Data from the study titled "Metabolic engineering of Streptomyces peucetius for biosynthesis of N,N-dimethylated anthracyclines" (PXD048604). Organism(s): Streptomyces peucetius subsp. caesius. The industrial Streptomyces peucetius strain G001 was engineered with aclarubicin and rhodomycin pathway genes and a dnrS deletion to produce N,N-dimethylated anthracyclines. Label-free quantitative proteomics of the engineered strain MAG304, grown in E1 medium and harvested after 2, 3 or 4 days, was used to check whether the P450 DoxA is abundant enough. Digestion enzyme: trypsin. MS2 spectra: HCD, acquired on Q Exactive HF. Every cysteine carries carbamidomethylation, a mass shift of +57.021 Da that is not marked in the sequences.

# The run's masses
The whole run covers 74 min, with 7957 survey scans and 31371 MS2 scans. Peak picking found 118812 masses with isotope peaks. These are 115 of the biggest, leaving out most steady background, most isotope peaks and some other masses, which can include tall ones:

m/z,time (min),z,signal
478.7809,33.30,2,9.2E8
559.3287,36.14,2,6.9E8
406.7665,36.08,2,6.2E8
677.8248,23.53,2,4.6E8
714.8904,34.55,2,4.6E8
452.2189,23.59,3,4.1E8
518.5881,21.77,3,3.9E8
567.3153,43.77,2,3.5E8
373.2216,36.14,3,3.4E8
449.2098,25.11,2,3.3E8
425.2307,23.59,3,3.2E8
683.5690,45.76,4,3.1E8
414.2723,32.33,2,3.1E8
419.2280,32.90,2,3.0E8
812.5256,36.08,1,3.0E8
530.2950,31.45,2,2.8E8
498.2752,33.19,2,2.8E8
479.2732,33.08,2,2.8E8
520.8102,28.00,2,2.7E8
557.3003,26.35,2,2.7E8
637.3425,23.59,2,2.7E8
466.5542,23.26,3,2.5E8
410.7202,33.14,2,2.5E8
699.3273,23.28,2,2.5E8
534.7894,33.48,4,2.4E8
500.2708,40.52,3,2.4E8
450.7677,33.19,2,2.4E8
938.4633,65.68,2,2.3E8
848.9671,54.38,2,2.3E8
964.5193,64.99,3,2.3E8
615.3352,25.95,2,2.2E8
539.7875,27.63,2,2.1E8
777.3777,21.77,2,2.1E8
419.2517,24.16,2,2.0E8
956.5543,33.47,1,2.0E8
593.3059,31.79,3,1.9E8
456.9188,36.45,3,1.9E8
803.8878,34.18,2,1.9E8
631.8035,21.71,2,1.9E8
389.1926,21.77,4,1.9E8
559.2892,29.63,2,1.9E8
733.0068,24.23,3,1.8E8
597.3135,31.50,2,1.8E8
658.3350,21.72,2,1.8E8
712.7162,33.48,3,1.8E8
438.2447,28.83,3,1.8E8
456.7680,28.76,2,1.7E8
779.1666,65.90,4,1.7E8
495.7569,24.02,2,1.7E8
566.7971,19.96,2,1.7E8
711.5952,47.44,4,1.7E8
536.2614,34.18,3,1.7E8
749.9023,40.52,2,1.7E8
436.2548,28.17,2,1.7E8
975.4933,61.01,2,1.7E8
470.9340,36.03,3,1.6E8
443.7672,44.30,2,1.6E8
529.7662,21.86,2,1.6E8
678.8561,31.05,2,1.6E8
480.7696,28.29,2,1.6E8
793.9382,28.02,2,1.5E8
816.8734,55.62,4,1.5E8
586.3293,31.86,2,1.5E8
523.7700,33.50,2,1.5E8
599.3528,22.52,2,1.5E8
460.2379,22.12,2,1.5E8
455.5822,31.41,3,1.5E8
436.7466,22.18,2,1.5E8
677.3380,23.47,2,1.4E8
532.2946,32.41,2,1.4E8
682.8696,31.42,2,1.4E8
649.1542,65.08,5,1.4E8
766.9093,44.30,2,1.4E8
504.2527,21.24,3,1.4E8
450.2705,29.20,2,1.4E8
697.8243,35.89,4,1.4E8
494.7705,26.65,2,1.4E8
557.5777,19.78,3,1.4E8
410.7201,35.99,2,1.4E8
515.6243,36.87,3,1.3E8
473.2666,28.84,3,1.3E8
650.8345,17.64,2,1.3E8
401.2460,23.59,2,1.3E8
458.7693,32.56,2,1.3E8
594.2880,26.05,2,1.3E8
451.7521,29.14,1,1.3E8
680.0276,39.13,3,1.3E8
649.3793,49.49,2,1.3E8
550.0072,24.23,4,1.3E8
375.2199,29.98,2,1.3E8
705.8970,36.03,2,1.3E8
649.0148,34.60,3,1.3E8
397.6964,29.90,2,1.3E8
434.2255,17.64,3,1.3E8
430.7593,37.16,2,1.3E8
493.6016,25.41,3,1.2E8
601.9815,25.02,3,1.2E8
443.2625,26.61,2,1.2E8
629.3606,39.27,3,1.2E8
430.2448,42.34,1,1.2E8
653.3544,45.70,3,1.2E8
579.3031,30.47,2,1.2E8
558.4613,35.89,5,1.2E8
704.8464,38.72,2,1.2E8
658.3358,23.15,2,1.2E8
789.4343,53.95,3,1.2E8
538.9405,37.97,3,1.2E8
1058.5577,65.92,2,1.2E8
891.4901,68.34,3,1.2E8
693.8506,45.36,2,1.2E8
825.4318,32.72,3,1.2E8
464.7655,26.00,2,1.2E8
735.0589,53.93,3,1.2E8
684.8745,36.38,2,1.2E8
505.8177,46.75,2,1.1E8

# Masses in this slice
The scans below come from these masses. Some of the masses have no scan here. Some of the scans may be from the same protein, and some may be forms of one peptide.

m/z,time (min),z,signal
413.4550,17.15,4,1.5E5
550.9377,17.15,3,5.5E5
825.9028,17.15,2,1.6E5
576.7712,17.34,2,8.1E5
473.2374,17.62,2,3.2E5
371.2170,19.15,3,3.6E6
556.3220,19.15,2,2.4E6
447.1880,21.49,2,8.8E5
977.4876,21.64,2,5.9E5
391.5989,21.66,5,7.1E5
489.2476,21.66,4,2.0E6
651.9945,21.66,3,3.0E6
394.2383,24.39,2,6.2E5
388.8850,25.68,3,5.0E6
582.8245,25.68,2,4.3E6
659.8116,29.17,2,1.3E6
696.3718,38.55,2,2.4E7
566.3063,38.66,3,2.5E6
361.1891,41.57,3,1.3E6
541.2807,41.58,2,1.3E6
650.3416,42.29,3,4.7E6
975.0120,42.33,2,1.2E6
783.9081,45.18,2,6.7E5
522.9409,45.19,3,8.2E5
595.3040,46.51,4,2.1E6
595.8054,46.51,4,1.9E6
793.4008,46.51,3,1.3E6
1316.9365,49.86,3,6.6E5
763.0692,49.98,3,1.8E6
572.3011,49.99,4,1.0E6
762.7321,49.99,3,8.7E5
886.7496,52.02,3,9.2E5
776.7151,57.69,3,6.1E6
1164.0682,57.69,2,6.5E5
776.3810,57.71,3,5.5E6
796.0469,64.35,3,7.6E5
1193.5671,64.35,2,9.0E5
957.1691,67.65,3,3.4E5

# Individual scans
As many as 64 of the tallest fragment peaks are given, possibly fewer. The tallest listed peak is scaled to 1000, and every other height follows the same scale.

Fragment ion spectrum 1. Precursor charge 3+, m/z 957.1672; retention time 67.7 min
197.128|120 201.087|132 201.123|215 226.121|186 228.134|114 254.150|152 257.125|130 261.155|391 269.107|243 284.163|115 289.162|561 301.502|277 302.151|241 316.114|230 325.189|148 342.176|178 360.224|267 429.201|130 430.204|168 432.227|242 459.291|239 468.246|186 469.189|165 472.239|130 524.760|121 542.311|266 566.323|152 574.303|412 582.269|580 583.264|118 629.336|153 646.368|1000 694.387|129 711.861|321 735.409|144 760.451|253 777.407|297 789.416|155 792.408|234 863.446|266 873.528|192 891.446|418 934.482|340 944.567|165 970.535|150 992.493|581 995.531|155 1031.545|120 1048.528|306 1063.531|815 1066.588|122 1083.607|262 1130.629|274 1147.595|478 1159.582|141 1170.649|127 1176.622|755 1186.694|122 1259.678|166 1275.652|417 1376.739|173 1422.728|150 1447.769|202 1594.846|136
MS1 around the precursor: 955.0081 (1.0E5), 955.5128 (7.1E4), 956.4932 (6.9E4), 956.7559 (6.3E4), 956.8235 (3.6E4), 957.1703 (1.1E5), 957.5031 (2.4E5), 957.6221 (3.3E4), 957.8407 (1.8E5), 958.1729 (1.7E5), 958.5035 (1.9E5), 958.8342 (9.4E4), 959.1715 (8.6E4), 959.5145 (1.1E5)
Proposed sequence: HMAELPLAANVQFATVLATNMPFIGRG (0.99)
Assignments: y6 at 646.368, y10 at 1063.531, y11 at 1176.622, y9 at 992.493, b5 at 582.269, y3 at 289.162, b11 at 1147.595, y8 at 891.446, b12 at 1275.652, b11^2 at 574.303, b9 at 934.482, b13^2 at 711.861, b10 at 1048.528, y7 at 777.407, b8 at 863.446, b2 at 269.107, b8^2 at 432.227, b7 at 792.408, internal TV at 201.123, y14 at 1447.769, internal NVQ at 342.176, y13 at 1376.739, b4 at 469.189, y15-NH3^2 at 789.416, y6-NH3 at 629.336, b13 at 1422.728, y11-NH3 at 1159.582, y15 at 1594.846, internal AE at 201.087, internal AAN at 257.125, b10^2 at 524.760, internal VQ at 228.134

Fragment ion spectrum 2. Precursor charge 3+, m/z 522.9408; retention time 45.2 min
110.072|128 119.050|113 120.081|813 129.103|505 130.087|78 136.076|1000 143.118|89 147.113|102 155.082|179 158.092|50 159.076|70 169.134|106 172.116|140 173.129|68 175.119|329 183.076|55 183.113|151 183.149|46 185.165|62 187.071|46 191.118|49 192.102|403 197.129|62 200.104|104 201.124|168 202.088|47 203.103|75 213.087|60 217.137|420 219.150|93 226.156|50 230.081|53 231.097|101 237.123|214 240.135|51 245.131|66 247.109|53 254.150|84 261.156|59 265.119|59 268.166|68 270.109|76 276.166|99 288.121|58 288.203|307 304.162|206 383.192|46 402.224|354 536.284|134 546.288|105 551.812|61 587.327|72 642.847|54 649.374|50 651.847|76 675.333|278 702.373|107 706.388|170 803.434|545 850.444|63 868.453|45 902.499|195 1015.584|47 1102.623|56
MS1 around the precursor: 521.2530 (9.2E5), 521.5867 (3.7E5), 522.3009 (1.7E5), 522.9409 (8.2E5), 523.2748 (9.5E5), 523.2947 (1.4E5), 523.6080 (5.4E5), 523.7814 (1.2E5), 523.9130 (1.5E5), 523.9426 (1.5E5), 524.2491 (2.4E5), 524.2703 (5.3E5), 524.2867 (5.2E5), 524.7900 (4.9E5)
Proposed sequence: YTEASLVKELEER (0.99)
Assignments: immonium Y at 136.076, y6 at 803.434, y6^2 at 402.224, y1 at 175.119, y5 at 675.333, a2 at 237.123, y2 at 304.162, y7 at 902.499, y12^2 at 702.373, y4 at 546.288, internal EAS-H2O at 270.109, y11^2 at 651.847, y10^2 at 587.327, y9^2 at 551.812, b2 at 265.119, internal EAS at 288.121, y9 at 1102.623, y11-H2O^2 at 642.847, b2-H2O at 247.109, y1-NH3 at 158.092, y8 at 1015.584

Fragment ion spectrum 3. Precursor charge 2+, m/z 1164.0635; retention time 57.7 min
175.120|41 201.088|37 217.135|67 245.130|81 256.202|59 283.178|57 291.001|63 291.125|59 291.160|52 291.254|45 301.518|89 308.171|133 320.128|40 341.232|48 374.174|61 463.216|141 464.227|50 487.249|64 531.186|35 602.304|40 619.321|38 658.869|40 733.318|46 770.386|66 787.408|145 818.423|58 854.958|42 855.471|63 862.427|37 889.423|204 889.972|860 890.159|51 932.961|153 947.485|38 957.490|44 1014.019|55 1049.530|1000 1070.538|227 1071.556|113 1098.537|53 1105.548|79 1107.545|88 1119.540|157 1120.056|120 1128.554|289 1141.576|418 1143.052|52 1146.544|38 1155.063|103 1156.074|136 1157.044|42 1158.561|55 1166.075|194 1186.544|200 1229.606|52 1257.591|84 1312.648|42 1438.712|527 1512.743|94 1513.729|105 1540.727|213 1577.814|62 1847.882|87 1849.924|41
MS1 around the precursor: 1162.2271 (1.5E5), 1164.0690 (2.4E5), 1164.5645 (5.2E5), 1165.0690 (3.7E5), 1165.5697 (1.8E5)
Proposed sequence: GGDGFDALRPAEAPWPARPFEA (0.99)
Assignments: y19^2 at 1049.530, y16^2 at 889.972, y13 at 1438.712, y10 at 1141.576, y9 at 1070.538, b15 at 1540.727, b9 at 889.423, b12 at 1186.544, b21^2 at 1119.540, b18^2 at 932.961, y7 at 787.408, y4 at 463.216, precursor-H2O^2 at 1155.063, b18-NH3 at 1847.882, b13 at 1257.591, internal PF at 245.130, internal PF-CO at 217.135, y7-NH3 at 770.386, internal PFE at 374.174, a12 at 1158.561, y20-NH3^2 at 1098.537, internal ALR at 341.232, b8 at 733.318, y5-NH3 at 602.304, y17^2 at 947.485, y5 at 619.321, y2-H2O at 201.088, b6-H2O at 531.186

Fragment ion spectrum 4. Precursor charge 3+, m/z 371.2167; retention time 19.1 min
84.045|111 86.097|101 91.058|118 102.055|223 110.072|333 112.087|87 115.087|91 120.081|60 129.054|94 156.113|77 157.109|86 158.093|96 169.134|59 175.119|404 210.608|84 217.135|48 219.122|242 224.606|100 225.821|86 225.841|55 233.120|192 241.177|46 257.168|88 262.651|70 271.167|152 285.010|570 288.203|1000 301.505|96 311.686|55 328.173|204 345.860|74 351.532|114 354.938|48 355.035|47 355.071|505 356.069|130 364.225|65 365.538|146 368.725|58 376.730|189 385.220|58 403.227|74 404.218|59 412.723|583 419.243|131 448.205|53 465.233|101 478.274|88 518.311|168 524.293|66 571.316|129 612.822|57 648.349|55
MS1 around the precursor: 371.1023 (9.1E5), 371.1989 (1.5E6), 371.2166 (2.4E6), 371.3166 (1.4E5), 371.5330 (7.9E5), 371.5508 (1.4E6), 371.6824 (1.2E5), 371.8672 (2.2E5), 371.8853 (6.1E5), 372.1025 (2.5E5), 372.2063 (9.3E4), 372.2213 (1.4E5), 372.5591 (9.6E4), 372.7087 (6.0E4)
Proposed sequence: RVERPADLR (0.99)
Assignments: y2 at 288.203, b7^2 at 412.723, y1 at 175.119, immonium E at 102.055, b4^2 at 271.167, precursor-NH3^3 at 365.538, y5 at 571.316, immonium E-H2O at 84.045, immonium L/I at 86.097, y1-NH3 at 158.093, y8^2 at 478.274, immonium R-NH3 at 112.087, y1-H2O at 157.109, y3 at 403.227, b4-NH3^2 at 262.651, b4-NH3 at 524.293, b3 at 385.220
Likely interfering peptide: RGNHEVMIR, 3+, precursor 371.20. Ions: b3 at 328.173, y3 at 419.243, b4 at 465.233, y4 at 518.311

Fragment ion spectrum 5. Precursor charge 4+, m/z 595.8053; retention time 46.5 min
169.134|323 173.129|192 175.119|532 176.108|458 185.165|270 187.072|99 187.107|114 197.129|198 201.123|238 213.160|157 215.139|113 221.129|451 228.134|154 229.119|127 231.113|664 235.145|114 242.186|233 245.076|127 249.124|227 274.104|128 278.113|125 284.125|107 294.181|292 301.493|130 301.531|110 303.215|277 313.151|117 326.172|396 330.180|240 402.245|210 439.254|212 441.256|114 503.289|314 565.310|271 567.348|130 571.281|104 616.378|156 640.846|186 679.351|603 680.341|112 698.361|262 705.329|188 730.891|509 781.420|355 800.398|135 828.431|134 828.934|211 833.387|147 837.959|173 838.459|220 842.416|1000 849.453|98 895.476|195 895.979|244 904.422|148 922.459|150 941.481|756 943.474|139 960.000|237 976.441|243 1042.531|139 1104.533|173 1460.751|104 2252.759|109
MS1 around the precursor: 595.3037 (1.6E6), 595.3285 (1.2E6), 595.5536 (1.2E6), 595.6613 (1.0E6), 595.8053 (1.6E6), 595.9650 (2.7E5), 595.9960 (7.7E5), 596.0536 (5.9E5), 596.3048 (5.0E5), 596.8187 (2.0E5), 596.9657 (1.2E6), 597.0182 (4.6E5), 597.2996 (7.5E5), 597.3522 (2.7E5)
Proposed sequence: TGDSVEDITPERGYELLAEKR with an M+2 precursor (0.99)
Assignments: y1 at 175.119, y12^2 at 730.891, y13^2 at 781.420, y4 at 503.289, y2 at 303.215, y15^2 13C at 895.979, y16^2 at 960.000, y14^2 13C at 838.459, y15^2 at 895.476, y14^2 at 837.959, y5 at 616.378, b3 at 274.104

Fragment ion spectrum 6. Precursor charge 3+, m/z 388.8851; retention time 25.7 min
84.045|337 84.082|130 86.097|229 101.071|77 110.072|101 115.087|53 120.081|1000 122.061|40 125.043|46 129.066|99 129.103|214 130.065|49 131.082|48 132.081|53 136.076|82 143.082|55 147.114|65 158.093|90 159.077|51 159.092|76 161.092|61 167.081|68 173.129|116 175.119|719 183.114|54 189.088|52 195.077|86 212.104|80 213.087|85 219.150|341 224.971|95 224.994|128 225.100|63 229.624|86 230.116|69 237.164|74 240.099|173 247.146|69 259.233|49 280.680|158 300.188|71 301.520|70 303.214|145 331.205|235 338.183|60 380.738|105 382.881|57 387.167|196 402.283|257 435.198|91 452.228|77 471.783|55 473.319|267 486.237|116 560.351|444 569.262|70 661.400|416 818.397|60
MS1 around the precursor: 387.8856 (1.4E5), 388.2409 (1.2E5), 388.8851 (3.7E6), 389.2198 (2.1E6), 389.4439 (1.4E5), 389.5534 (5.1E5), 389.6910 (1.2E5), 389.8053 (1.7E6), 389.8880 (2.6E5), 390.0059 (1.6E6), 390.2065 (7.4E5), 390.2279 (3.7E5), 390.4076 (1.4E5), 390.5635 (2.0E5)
Proposed sequence: QEFVTSAVKR (0.99)
Assignments: immonium F at 120.081, y1 at 175.119, y5 at 560.351, y6 at 661.400, internal FV-CO at 219.150, immonium E-H2O at 84.045, y4 at 473.319, y3 at 402.283, y6^2 at 331.205, b3-H2O at 387.167, b2-H2O at 240.099, y5^2 at 280.680, y2 at 303.214, immonium K-NH3 at 84.082, b4-H2O at 486.237, y7^2 at 380.738, y1-NH3 at 158.093, a1 at 101.071, y4^2 at 237.164, a2 at 230.116, internal FV at 247.146, internal TS-CO at 161.092, precursor-H2O^3 at 382.881, internal TS at 189.088, internal SA at 159.077, internal SA-CO at 131.082

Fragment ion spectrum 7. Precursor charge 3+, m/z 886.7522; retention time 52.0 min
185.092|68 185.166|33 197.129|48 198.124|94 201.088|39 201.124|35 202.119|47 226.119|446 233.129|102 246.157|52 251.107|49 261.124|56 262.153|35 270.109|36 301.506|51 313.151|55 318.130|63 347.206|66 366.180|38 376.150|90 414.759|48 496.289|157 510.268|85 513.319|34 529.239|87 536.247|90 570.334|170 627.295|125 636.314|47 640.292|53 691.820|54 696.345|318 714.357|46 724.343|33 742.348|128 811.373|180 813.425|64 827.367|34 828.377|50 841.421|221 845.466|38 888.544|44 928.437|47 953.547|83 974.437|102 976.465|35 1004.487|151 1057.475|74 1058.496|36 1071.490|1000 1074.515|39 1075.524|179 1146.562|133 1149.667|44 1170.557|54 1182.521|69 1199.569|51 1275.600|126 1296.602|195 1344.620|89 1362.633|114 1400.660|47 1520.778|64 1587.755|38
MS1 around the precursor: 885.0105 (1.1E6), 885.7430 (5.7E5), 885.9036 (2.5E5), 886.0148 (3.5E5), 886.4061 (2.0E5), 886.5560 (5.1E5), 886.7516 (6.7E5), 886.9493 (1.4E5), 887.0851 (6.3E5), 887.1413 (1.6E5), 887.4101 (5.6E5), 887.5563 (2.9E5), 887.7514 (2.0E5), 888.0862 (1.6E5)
Proposed sequence: AGFTVEHVYAAESPQPYDWYTAR (0.99)
Assignments: y8 at 1071.490, internal PQ at 226.119, y5 at 696.345, b8 at 841.421, y10 at 1296.602, y6 at 811.373, b10 at 1075.524, b9 at 1004.487, b11 at 1146.562, b7 at 742.348, b12 at 1275.600, b13 at 1362.633, y7 at 974.437, internal PY-CO at 233.129, internal PQ-CO at 198.124, y8^2 at 536.247, internal PYD at 376.150, b13-H2O at 1344.620, internal EHVY at 529.239, y4 at 510.268, y9-NH3 at 1182.521, internal SP at 185.092, y3 at 347.206, a8 at 813.425, internal PY at 261.124, internal SPQ at 313.151, y10-NH3^2 at 640.292, y2 at 246.157, a7 at 714.357, internal AE at 201.088, b15 at 1587.755, internal VEH at 366.180, internal TV at 201.124, b7-H2O at 724.343

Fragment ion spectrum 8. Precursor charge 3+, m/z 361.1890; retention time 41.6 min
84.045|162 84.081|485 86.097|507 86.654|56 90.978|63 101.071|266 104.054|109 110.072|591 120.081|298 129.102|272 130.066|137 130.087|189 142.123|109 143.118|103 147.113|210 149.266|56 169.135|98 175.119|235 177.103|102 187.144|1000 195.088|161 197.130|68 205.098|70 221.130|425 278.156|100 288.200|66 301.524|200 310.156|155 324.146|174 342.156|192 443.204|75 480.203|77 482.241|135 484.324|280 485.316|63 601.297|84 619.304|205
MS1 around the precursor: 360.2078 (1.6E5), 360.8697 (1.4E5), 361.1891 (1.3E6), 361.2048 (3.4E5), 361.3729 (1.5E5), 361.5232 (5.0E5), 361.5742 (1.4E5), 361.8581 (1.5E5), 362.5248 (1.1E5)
Proposed sequence: TITFHGFMK (0.98)
Assignments: a2 at 187.144, immonium H at 110.072, immonium L/I at 86.097, immonium K-NH3 at 84.081, immonium F at 120.081, y1-H2O at 129.102, y1 at 147.113, y5 at 619.304, internal FHG at 342.156, y1-NH3 at 130.087, internal HG at 195.088, y5^2 at 310.156, y4 at 482.241, immonium M at 104.054, internal GF-CO at 177.103, y2 at 278.156, internal TFHG at 443.204, internal GF at 205.098, b2-H2O at 197.130

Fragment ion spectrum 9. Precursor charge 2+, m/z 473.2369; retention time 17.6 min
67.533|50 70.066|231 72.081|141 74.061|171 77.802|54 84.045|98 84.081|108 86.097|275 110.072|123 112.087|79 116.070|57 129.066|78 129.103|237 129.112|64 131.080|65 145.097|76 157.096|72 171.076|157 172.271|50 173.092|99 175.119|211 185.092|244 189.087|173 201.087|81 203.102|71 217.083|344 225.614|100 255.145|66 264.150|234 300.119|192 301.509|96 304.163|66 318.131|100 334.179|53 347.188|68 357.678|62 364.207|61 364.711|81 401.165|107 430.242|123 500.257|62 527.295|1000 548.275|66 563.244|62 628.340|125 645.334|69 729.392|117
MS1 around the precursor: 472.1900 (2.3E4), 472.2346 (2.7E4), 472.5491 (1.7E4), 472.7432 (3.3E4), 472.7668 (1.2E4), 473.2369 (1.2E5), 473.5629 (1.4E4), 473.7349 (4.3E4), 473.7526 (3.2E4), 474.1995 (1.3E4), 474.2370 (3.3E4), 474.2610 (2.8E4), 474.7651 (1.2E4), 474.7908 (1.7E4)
Proposed sequence: TDTTPSAPR (0.99)
Assignments: y5 at 527.295, b2 at 217.083, internal PS at 185.092, y5^2 at 264.150, immonium P at 70.066, y1 at 175.119, b3-H2O at 300.119, a2 at 189.087, a1 at 74.061, y6 at 628.340, y4 at 430.242, y7 at 729.392, b4-H2O at 401.165, b3 at 318.131, immonium R-NH3 at 112.087, internal PS-CO at 157.096, internal TT at 203.102, y2-NH3 at 255.145, immonium R at 129.112

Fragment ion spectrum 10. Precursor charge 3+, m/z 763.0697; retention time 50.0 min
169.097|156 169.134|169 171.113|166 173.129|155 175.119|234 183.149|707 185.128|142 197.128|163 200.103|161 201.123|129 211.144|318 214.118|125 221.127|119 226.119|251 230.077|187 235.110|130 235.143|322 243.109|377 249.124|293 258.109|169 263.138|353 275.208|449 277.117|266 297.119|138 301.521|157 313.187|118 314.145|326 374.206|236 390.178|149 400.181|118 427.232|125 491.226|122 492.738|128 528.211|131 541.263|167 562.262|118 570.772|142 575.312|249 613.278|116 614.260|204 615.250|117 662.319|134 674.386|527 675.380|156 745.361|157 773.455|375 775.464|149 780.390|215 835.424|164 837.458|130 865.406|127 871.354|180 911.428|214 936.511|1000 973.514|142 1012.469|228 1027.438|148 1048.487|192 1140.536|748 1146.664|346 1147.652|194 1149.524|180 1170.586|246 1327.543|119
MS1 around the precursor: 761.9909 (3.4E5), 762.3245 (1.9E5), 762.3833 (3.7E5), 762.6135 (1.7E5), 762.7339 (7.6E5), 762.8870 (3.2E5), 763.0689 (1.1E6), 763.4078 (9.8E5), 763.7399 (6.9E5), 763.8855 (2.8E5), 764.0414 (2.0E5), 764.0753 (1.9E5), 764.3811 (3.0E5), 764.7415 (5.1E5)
Proposed sequence: LGVDVEHDFQPIYVVNADKK with an M+1 precursor (0.90)
Assignments: y8 at 936.511, b10 at 1140.536, y6 at 674.386, y2 at 275.208, y7 at 773.455, y10 at 1146.664, y5 at 575.312, internal PIY at 374.206, b9 at 1012.469, b2 at 171.113, b10^2 at 570.772, b8 at 865.406, b10-NH3^2 at 562.262, internal VNAD at 400.181, internal VVN at 313.187

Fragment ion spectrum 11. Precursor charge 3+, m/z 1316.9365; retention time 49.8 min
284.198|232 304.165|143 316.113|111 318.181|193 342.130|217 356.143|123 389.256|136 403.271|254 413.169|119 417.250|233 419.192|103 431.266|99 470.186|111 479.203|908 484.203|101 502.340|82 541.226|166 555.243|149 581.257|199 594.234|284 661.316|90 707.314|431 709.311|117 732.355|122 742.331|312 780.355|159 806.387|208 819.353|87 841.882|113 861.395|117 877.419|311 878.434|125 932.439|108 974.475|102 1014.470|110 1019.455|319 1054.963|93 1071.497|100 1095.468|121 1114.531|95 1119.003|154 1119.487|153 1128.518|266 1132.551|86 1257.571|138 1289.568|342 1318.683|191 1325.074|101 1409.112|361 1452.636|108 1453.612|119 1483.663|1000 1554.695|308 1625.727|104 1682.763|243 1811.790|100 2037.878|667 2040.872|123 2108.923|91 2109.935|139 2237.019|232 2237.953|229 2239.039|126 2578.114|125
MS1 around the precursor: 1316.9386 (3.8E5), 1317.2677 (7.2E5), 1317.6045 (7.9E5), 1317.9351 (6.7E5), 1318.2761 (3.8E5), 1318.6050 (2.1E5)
Proposed sequence: unassigned

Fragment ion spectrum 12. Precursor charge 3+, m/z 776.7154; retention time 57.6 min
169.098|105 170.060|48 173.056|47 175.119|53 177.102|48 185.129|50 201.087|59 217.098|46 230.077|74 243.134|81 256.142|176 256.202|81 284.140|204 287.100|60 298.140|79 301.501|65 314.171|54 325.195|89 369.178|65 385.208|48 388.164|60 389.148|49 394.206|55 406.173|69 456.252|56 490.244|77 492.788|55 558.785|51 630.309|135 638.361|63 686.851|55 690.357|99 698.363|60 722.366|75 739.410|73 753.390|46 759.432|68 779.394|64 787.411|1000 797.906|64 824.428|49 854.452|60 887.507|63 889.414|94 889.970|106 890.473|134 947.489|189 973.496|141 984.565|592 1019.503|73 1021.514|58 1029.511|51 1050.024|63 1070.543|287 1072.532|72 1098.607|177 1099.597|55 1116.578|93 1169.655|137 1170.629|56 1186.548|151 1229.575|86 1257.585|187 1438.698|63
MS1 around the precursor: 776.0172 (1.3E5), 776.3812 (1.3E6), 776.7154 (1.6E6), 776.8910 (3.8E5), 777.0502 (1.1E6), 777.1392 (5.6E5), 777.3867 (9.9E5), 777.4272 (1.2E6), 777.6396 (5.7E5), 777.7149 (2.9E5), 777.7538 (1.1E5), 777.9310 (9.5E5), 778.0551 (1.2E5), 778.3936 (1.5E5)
Proposed sequence: GGDGFDALRPAEAPWPARPFEA with an M+1 precursor (0.99)
Assignments: y7 at 787.411, y9 at 1070.543, internal PW at 284.140, y17^2 at 947.489, b13 at 1257.585, b12 at 1186.548, y8 at 973.496, y16^2 13C at 890.473, y16^2 at 889.970, internal PA at 169.098, y6 at 690.357, b9 at 889.414, internal PAE at 298.140, b3 at 230.077, internal PAEA at 369.178, y14^2 at 797.906, internal PARPFE at 698.363, b4 at 287.100, y15^2 at 854.452, y2-H2O at 201.087, y7^2 at 394.206, internal AL at 185.129, internal GD at 173.056

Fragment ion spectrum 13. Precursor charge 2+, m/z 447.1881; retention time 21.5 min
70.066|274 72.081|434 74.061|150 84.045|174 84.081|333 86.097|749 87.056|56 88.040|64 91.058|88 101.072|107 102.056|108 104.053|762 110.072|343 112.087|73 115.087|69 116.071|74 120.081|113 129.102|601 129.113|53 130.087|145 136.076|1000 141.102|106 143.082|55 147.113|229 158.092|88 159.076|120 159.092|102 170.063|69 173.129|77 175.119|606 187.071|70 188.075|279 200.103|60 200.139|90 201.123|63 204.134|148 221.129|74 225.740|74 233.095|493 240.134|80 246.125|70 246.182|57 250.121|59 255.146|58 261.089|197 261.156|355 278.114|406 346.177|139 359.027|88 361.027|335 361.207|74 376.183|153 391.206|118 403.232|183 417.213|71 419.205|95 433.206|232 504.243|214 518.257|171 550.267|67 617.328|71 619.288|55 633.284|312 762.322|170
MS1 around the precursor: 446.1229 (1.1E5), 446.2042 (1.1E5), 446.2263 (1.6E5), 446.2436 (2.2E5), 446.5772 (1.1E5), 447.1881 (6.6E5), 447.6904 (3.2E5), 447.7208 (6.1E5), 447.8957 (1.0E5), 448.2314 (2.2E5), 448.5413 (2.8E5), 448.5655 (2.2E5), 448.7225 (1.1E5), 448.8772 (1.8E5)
Proposed sequence: MEDDLDR (0.98)
Assignments: immonium M at 104.053, immonium L/I at 86.097, y1 at 175.119, a2 at 233.095, y5 at 633.284, b2 at 261.089, y3 at 403.232, immonium E-H2O at 84.045, y4 at 518.257, y6 at 762.322, immonium E at 102.056, y1-NH3 at 158.092, immonium R-NH3 at 112.087, immonium D at 88.040, immonium R at 129.113

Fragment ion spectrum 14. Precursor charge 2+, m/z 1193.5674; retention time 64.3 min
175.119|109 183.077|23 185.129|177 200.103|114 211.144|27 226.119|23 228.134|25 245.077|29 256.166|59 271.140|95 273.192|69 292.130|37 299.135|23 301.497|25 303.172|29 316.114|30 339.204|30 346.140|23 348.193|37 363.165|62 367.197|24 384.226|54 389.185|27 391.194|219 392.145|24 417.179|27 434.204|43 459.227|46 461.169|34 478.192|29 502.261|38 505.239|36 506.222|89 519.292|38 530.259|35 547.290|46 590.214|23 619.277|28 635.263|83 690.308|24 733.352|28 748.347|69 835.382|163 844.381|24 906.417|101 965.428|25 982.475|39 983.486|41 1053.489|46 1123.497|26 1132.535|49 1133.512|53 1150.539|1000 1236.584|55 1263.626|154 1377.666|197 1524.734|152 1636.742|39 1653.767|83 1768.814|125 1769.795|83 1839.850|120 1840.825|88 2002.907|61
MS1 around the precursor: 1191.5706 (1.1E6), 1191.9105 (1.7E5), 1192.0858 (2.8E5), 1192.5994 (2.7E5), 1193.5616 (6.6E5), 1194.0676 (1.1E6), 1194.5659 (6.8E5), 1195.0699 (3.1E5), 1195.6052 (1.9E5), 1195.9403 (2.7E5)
Proposed sequence: LAAQYADEFNLPFASIEDSER (0.99)
Assignments: y10 at 1150.539, y3 at 391.194, y12 at 1377.666, b2 at 185.129, y7 at 835.382, y11 at 1263.626, y13 at 1524.734, y15 at 1768.814, y16 at 1839.850, internal AQ at 200.103, y1 at 175.119, y8 at 906.417, internal AAQ at 271.140, y4 at 506.222, y5 at 635.263, y14 at 1653.767, y6 at 748.347, internal AQY at 363.165, y17 at 2002.907, b3 at 256.166, b11 at 1236.584, b4 at 384.226, y10-NH3 at 1133.512, y10-H2O at 1132.535, b5 at 547.290, y9 at 1053.489, internal AAQY at 434.204, y14-NH3 at 1636.742, a5 at 519.292, internal QY at 292.130, b5-NH3 at 530.259, internal ADE at 316.114, internal DE at 245.077, internal QYAD at 478.192, b7 at 733.352, internal LP at 211.144, b10 at 1123.497, internal NL at 228.134, b4-NH3 at 367.197, internal DEF at 392.145, b8-H2O at 844.381

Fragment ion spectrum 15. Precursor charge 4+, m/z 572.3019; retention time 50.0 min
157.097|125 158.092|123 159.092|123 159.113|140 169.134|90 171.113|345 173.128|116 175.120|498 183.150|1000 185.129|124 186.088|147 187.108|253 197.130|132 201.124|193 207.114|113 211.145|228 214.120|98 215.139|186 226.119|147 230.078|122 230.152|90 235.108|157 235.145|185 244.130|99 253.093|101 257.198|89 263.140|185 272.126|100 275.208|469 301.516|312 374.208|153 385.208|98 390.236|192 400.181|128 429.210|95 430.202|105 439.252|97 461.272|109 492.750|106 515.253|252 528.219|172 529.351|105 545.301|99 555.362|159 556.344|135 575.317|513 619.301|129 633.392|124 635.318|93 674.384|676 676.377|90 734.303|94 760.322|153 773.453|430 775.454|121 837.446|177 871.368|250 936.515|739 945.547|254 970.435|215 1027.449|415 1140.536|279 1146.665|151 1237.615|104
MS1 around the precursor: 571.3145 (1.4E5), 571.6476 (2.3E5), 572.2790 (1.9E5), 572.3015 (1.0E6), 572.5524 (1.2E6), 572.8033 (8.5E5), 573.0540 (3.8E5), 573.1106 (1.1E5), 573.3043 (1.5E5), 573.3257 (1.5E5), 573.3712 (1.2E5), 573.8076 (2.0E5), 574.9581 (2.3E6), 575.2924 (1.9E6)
Proposed sequence: LGVDVEHDFQPIYVVNADKK (0.99)
Assignments: y8 at 936.515, y6 at 674.384, y5 at 575.317, y2 at 275.208, y7 at 773.453, b2 at 171.113, b10 at 1140.536, y3-NH3^2 at 187.108, y3 at 390.236, y14^2 at 837.446, internal HDFQ at 528.219, internal PIY at 374.208, y10 at 1146.665, b11^2 at 619.301, internal VNAD at 400.181, y4 at 461.272, internal GVD at 272.126, b4 at 385.208, internal NADK at 429.210, y2-H2O at 257.198

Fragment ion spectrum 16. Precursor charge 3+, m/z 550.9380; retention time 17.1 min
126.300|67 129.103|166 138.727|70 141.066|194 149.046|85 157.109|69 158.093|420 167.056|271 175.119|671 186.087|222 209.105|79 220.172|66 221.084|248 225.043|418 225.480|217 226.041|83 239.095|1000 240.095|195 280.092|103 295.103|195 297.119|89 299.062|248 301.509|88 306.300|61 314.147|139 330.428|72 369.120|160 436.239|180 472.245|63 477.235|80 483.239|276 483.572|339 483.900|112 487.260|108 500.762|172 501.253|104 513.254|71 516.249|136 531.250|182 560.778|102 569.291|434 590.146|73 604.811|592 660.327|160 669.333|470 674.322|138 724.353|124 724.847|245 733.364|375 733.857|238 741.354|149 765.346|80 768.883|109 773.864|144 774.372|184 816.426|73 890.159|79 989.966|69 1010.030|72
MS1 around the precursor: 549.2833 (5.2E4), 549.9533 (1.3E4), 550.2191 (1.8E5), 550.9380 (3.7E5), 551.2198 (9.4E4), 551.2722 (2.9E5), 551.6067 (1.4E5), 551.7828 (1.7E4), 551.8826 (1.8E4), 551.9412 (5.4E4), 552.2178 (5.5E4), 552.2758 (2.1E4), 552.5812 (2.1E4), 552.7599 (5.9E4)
Proposed sequence: NAQEAHEAIRPSGDR (0.99)
Assignments: y1 at 175.119, y11^2 at 604.811, y12^2 at 669.333, y10^2 at 569.291, a2 at 158.093, y13^2 at 733.364, y13-NH3^2 at 724.847, b2 at 186.087, y5 at 531.250, y8^2 at 436.239, y9^2 at 500.762, y12-H2O^2 at 660.327, b3 at 314.147, y13-H2O^2 at 724.353, y14^2 at 768.883, b10^2 at 560.778, b3-NH3 at 297.119, internal AH at 209.105, y1-H2O at 157.109

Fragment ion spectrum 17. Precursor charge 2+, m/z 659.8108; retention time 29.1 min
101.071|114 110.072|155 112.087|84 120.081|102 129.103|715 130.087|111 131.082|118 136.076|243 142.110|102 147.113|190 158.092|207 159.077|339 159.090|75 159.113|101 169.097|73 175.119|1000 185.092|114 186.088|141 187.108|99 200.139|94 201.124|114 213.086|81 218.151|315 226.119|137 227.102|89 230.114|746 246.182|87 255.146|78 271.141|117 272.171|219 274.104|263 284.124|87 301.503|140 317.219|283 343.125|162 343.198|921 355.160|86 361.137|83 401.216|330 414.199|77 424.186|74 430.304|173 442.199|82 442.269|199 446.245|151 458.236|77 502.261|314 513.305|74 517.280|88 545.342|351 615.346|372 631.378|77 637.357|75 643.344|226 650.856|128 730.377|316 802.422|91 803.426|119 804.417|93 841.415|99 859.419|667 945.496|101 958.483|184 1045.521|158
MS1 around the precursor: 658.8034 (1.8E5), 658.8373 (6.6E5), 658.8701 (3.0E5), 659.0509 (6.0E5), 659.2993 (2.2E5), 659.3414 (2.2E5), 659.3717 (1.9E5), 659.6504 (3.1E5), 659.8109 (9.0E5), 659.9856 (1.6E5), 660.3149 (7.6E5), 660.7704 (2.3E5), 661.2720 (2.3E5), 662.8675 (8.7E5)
Proposed sequence: TGDSVEDITPER (0.99)
Assignments: y1 at 175.119, y7 at 859.419, y5 at 615.346, b2 at 159.077, y3 at 401.216, y6 at 730.377, y4 at 502.261, b3 at 274.104, y1-NH3 at 158.092, y8 at 958.483, b4-H2O at 343.125, y9 at 1045.521, a2 at 131.082, y7-H2O at 841.415, immonium R-NH3 at 112.087, b4 at 361.137, b5-H2O at 442.199

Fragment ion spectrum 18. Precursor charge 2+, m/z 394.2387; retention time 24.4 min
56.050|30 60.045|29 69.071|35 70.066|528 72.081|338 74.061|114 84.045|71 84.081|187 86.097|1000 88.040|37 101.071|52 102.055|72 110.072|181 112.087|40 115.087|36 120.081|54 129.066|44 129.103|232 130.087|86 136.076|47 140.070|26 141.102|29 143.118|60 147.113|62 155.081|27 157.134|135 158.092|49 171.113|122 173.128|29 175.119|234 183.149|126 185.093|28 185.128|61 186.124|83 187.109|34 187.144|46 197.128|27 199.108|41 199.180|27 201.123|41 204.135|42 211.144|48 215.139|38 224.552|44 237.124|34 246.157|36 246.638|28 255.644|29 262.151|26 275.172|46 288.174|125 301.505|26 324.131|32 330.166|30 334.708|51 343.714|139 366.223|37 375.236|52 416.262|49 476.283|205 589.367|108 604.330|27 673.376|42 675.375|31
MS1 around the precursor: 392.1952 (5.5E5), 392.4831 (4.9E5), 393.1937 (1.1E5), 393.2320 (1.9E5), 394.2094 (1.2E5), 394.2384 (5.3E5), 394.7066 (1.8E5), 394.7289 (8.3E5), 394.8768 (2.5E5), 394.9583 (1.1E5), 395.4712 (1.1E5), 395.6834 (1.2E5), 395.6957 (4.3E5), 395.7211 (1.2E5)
Proposed sequence: TPLTTVR (0.75); alternatively something else (0.25)
Assignments: immonium L/I at 86.097, immonium P at 70.066, immonium V at 72.081, y1 at 175.119, y4 at 476.283, y6^2 at 343.714, internal PL-CO at 183.149, a2 at 171.113, a1 at 74.061, y5 at 589.367, y3 at 375.236, y6-H2O^2 at 334.708, y1-NH3 at 158.092, internal PL at 211.144, internal LT-CO at 187.144, internal TV at 201.123, b2 at 199.108, immonium R-NH3 at 112.087, internal LT at 215.139, internal TV-CO at 173.128, internal LT-H2O at 197.128

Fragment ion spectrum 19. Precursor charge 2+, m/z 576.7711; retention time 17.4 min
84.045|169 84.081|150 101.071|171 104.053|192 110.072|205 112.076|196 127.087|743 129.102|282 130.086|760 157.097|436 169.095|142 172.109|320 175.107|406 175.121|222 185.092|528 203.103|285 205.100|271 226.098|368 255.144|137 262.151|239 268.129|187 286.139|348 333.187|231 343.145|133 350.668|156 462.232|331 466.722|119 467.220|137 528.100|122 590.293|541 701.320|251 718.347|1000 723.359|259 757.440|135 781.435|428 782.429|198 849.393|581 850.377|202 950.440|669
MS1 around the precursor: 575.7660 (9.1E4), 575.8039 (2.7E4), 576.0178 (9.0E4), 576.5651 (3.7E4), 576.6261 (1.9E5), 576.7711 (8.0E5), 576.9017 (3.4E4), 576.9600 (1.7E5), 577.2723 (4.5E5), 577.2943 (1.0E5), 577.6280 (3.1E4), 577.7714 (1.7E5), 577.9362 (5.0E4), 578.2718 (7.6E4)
Proposed sequence: TTTMQQEASR (0.99)
Assignments: y6 at 718.347, y8 at 950.440, y7 at 849.393, y5 at 590.293, b2-H2O at 185.092, a2 at 175.107, b3-H2O at 286.139, y4 at 462.232, b2 at 203.103, y6-NH3 at 701.320, y2 at 262.151, y3 at 333.187, y1 at 175.121, immonium M at 104.053, immonium Q at 101.071, immonium E-H2O at 84.045, y6-H2O^2 at 350.668, y8-H2O^2 13C at 467.220, y8-H2O^2 at 466.722

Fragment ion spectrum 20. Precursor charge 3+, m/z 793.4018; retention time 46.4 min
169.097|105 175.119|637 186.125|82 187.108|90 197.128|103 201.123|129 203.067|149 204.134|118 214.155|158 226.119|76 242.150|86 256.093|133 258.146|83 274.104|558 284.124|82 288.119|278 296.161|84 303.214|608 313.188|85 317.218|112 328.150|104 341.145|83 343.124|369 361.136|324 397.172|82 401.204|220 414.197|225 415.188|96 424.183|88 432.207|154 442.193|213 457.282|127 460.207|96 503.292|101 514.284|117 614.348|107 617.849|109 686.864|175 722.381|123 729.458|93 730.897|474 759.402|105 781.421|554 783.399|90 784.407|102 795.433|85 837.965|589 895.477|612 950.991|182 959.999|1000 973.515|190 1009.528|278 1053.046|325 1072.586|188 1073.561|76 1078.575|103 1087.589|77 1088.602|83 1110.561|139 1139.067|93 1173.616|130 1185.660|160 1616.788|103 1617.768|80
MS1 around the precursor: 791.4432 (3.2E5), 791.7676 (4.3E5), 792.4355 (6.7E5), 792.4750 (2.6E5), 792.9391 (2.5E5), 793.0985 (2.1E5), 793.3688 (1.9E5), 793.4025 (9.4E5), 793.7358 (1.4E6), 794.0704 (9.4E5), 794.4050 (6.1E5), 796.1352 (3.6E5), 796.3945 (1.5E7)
Relative to scan 17, the neutral mass is about 1059.58 Da heavier. The peaks in common include that scan's b3, b4 and y1.
Proposed sequence: TGDSVEDITPERGYELLAEKR (0.99)
Assignments: y16^2 at 959.999, y1 at 175.119, y15^2 at 895.477, y2 at 303.214, y14^2 at 837.965, b3 at 274.104, y13^2 at 781.421, y12^2 at 730.897, b4-H2O at 343.124, y18^2 at 1053.046, b4 at 361.136, y17^2 at 1009.528, b5-H2O at 442.193, y16-H2O^2 at 950.991, a5 at 432.207, internal DS at 203.067, y19^2 at 1110.561, b3-H2O at 256.093, y12-NH3^2 at 722.381, y10^2 at 617.849, internal SV-H2O at 169.097, internal TPE at 328.150, y4 at 503.292, b5 at 460.207, y20^2 at 1139.067, y6 at 729.458, internal SV at 187.108, internal EK at 258.146

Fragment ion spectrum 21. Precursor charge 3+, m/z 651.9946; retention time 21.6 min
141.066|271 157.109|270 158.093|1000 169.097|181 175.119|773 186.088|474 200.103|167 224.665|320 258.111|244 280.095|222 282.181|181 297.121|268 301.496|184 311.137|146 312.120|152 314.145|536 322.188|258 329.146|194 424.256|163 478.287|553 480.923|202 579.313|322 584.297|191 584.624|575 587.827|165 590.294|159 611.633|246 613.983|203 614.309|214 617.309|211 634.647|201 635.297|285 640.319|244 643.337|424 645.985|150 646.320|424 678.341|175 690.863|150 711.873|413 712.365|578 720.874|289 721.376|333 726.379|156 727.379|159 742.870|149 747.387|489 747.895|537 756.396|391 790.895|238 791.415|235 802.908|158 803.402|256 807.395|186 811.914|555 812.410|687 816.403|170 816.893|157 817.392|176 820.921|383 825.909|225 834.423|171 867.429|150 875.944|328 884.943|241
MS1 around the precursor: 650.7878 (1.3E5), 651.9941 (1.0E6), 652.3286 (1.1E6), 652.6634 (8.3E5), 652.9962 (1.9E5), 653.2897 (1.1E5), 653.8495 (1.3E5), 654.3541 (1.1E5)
Relative to scan 16, the neutral mass is about 303.17 Da heavier. Shared peaks include scan 16's b2, b3 and y1. Shifted by that mass, divided by the ion's charge: that scan's y5 to 834.423 (y7 here), y8^2 to 587.827 (y10^2 here), y10^2 to 720.874 (y12^2 here), y11^2 to 756.396 (y13^2 here), y12^2 to 820.921 (y14^2 here).
Proposed sequence: NAQEAHEAIRPSGDRFR (0.99)
Assignments: a2 at 158.093, y1 at 175.119, y14-NH3^2 at 812.410, y12-NH3^2 at 712.365, y14-H2O^2 at 811.914, y3 at 478.287, y13-NH3^2 at 747.895, b3 at 314.145, y13-H2O^2 at 747.387, b2 at 186.088, y11-H2O^2 at 643.337, precursor-NH3^3 at 646.320, y12-H2O^2 at 711.873, y13^2 at 756.396, y14^2 at 820.921, y12^2 13C at 721.376, y15-H2O^2 at 875.944, y10-NH3^2 at 579.313, y12^2 at 720.874, y1-H2O at 157.109, b3-NH3 at 297.121, y2 at 322.188, internal QE at 258.111, y15^2 at 884.943, y16^3 at 613.983, internal AQE at 329.146, y7-NH3 at 817.392, y7 at 834.423, y7-H2O at 816.403, internal AQ at 200.103, y10^2 at 587.827, b15^2 at 816.893, precursor-H2O^3 at 645.985, internal AQE-H2O at 311.137

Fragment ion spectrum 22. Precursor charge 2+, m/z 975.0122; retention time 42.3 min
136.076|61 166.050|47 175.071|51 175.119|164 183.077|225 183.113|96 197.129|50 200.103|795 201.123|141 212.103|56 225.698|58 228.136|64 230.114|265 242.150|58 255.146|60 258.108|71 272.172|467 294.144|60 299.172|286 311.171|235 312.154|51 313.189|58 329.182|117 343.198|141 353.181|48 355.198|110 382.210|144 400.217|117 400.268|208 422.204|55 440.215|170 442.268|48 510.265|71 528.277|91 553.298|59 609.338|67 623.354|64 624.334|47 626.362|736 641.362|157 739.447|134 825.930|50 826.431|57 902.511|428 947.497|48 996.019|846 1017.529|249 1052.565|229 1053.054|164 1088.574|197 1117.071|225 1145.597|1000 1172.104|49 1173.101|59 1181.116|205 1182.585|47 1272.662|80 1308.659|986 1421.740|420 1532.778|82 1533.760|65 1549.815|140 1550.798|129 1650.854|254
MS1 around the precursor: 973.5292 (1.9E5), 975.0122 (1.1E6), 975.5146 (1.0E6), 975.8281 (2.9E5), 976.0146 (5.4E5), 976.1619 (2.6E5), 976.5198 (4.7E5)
Proposed sequence: AQVTQLYGADYLPEKPR (0.99)
Assignments: y10 at 1145.597, y11 at 1308.659, b2 at 200.103, y5 at 626.362, y2 at 272.172, y7 at 902.511, y12 at 1421.740, b3 at 299.172, internal TQ at 230.114, y14 at 1650.854, y8 at 1017.529, internal QVT-H2O at 311.171, b2-NH3 at 183.077, y3 at 400.268, y9 at 1088.574, y1 at 175.119, b6 at 641.362, b4-H2O at 382.210, internal TQL at 343.198, internal VT at 201.123, y13 at 1549.815, y6 at 739.447, b4 at 400.217, internal QVT at 329.182, internal PEK at 355.198, internal VT-H2O at 183.113, b5 at 528.277, y13-NH3 at 1532.778, b5-H2O at 510.265, y5-NH3 at 609.338, internal QV at 228.136, b6-H2O at 623.354, immonium Y at 136.076, y2-NH3 at 255.146, internal QL at 242.150, y14^2 13C at 826.431, internal TQ-H2O at 212.103, y14^2 at 825.930, internal VTQL at 442.268, b6-NH3 at 624.334

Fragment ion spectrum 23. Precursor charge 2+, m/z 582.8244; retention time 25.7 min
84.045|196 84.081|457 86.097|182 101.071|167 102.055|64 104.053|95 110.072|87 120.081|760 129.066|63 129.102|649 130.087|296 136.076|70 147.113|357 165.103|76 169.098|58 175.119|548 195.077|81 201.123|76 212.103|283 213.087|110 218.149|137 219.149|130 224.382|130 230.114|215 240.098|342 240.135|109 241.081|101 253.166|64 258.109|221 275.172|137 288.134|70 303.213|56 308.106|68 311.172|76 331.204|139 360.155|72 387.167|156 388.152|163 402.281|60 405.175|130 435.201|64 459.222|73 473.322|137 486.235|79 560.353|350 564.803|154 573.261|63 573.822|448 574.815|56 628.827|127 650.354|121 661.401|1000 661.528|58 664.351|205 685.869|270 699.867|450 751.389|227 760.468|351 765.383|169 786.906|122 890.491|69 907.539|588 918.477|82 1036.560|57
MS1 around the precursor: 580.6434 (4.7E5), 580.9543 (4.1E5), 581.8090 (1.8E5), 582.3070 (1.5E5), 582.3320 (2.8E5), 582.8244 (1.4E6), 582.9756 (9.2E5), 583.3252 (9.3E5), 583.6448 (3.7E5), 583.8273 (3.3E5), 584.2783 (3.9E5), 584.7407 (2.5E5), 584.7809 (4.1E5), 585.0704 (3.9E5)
The same neutral mass as scan 6, at another charge and at about the same time. Shared peaks include scan 6's y1, y2, y3, y4, y5, y6 and y6^2.
Proposed sequence: QEFVTSAVKR (0.99)
Assignments: y6 at 661.401, immonium F at 120.081, y8 at 907.539, y1 at 175.119, immonium K-NH3 at 84.081, precursor-H2O^2 at 573.822, y7 at 760.468, y5 at 560.353, b2-H2O at 240.098, b2 at 258.109, a2 at 230.114, immonium E-H2O at 84.045, a1 at 101.071, b3-NH3 at 388.152, b3-H2O at 387.167, y6^2 at 331.204, y4 at 473.322, b3 at 405.175, b2-NH3 at 241.081, b4-H2O at 486.235, internal VT at 201.123, immonium E at 102.055, y3 at 402.281, y2 at 303.213

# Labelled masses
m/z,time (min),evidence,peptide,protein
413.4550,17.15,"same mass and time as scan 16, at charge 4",NAQEAHEAIRPSGDR,topA
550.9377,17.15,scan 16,NAQEAHEAIRPSGDR,topA
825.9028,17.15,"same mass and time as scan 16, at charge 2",NAQEAHEAIRPSGDR,topA
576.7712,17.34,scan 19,TTTMQQEASR,topA
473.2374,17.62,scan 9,TDTTPSAPR,-
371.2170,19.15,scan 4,RVERPADLR,-
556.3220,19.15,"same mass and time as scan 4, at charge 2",RVERPADLR,-
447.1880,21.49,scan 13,MEDDLDR,topA
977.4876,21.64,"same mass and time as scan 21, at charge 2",NAQEAHEAIRPSGDRFR,topA
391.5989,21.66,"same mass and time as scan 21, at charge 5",NAQEAHEAIRPSGDRFR,topA
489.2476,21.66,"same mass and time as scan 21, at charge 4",NAQEAHEAIRPSGDRFR,topA
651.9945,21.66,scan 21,NAQEAHEAIRPSGDRFR,topA
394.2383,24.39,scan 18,TPLTTVR (uncertain),-
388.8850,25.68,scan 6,QEFVTSAVKR,-
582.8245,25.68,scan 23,QEFVTSAVKR,-
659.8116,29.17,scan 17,TGDSVEDITPER,topA
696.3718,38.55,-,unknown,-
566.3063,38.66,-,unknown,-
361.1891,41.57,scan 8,TITFHGFMK,topA
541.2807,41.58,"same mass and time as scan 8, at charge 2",TITFHGFMK,topA
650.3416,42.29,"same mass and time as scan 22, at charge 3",AQVTQLYGADYLPEKPR,topA
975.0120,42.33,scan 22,AQVTQLYGADYLPEKPR,topA
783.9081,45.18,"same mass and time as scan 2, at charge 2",YTEASLVKELEER,topA
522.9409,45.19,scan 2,YTEASLVKELEER,topA
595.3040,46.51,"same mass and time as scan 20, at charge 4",TGDSVEDITPERGYELLAEKR,topA
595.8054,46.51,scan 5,TGDSVEDITPERGYELLAEKR with an M+2 precursor,topA
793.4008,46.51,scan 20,TGDSVEDITPERGYELLAEKR,topA
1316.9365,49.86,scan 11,unknown,-
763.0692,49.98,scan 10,LGVDVEHDFQPIYVVNADKK with an M+1 precursor,topA
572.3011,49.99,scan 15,LGVDVEHDFQPIYVVNADKK,topA
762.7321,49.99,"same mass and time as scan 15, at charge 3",LGVDVEHDFQPIYVVNADKK,topA
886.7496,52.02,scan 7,AGFTVEHVYAAESPQPYDWYTAR,-
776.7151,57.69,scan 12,GGDGFDALRPAEAPWPARPFEA with an M+1 precursor,-
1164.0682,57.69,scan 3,GGDGFDALRPAEAPWPARPFEA,-
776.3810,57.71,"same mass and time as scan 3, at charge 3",GGDGFDALRPAEAPWPARPFEA,-
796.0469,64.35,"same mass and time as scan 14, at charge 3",LAAQYADEFNLPFASIEDSER,-
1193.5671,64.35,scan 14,LAAQYADEFNLPFASIEDSER,-
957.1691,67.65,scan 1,HMAELPLAANVQFATVLATNMPFIGRG,-

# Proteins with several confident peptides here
- Scans 2, 5, 8, 10, 13, 15, 16, 17, 19, 20, 21 and 22: 10 peptides of DNA topoisomerase 1 (topA, A0ABY6I9D3). These scans cover residues 64-83, 301-310, 352-368, 376-392, 449-457, 504-516, 573-579 and 861-881 of its 941 residues.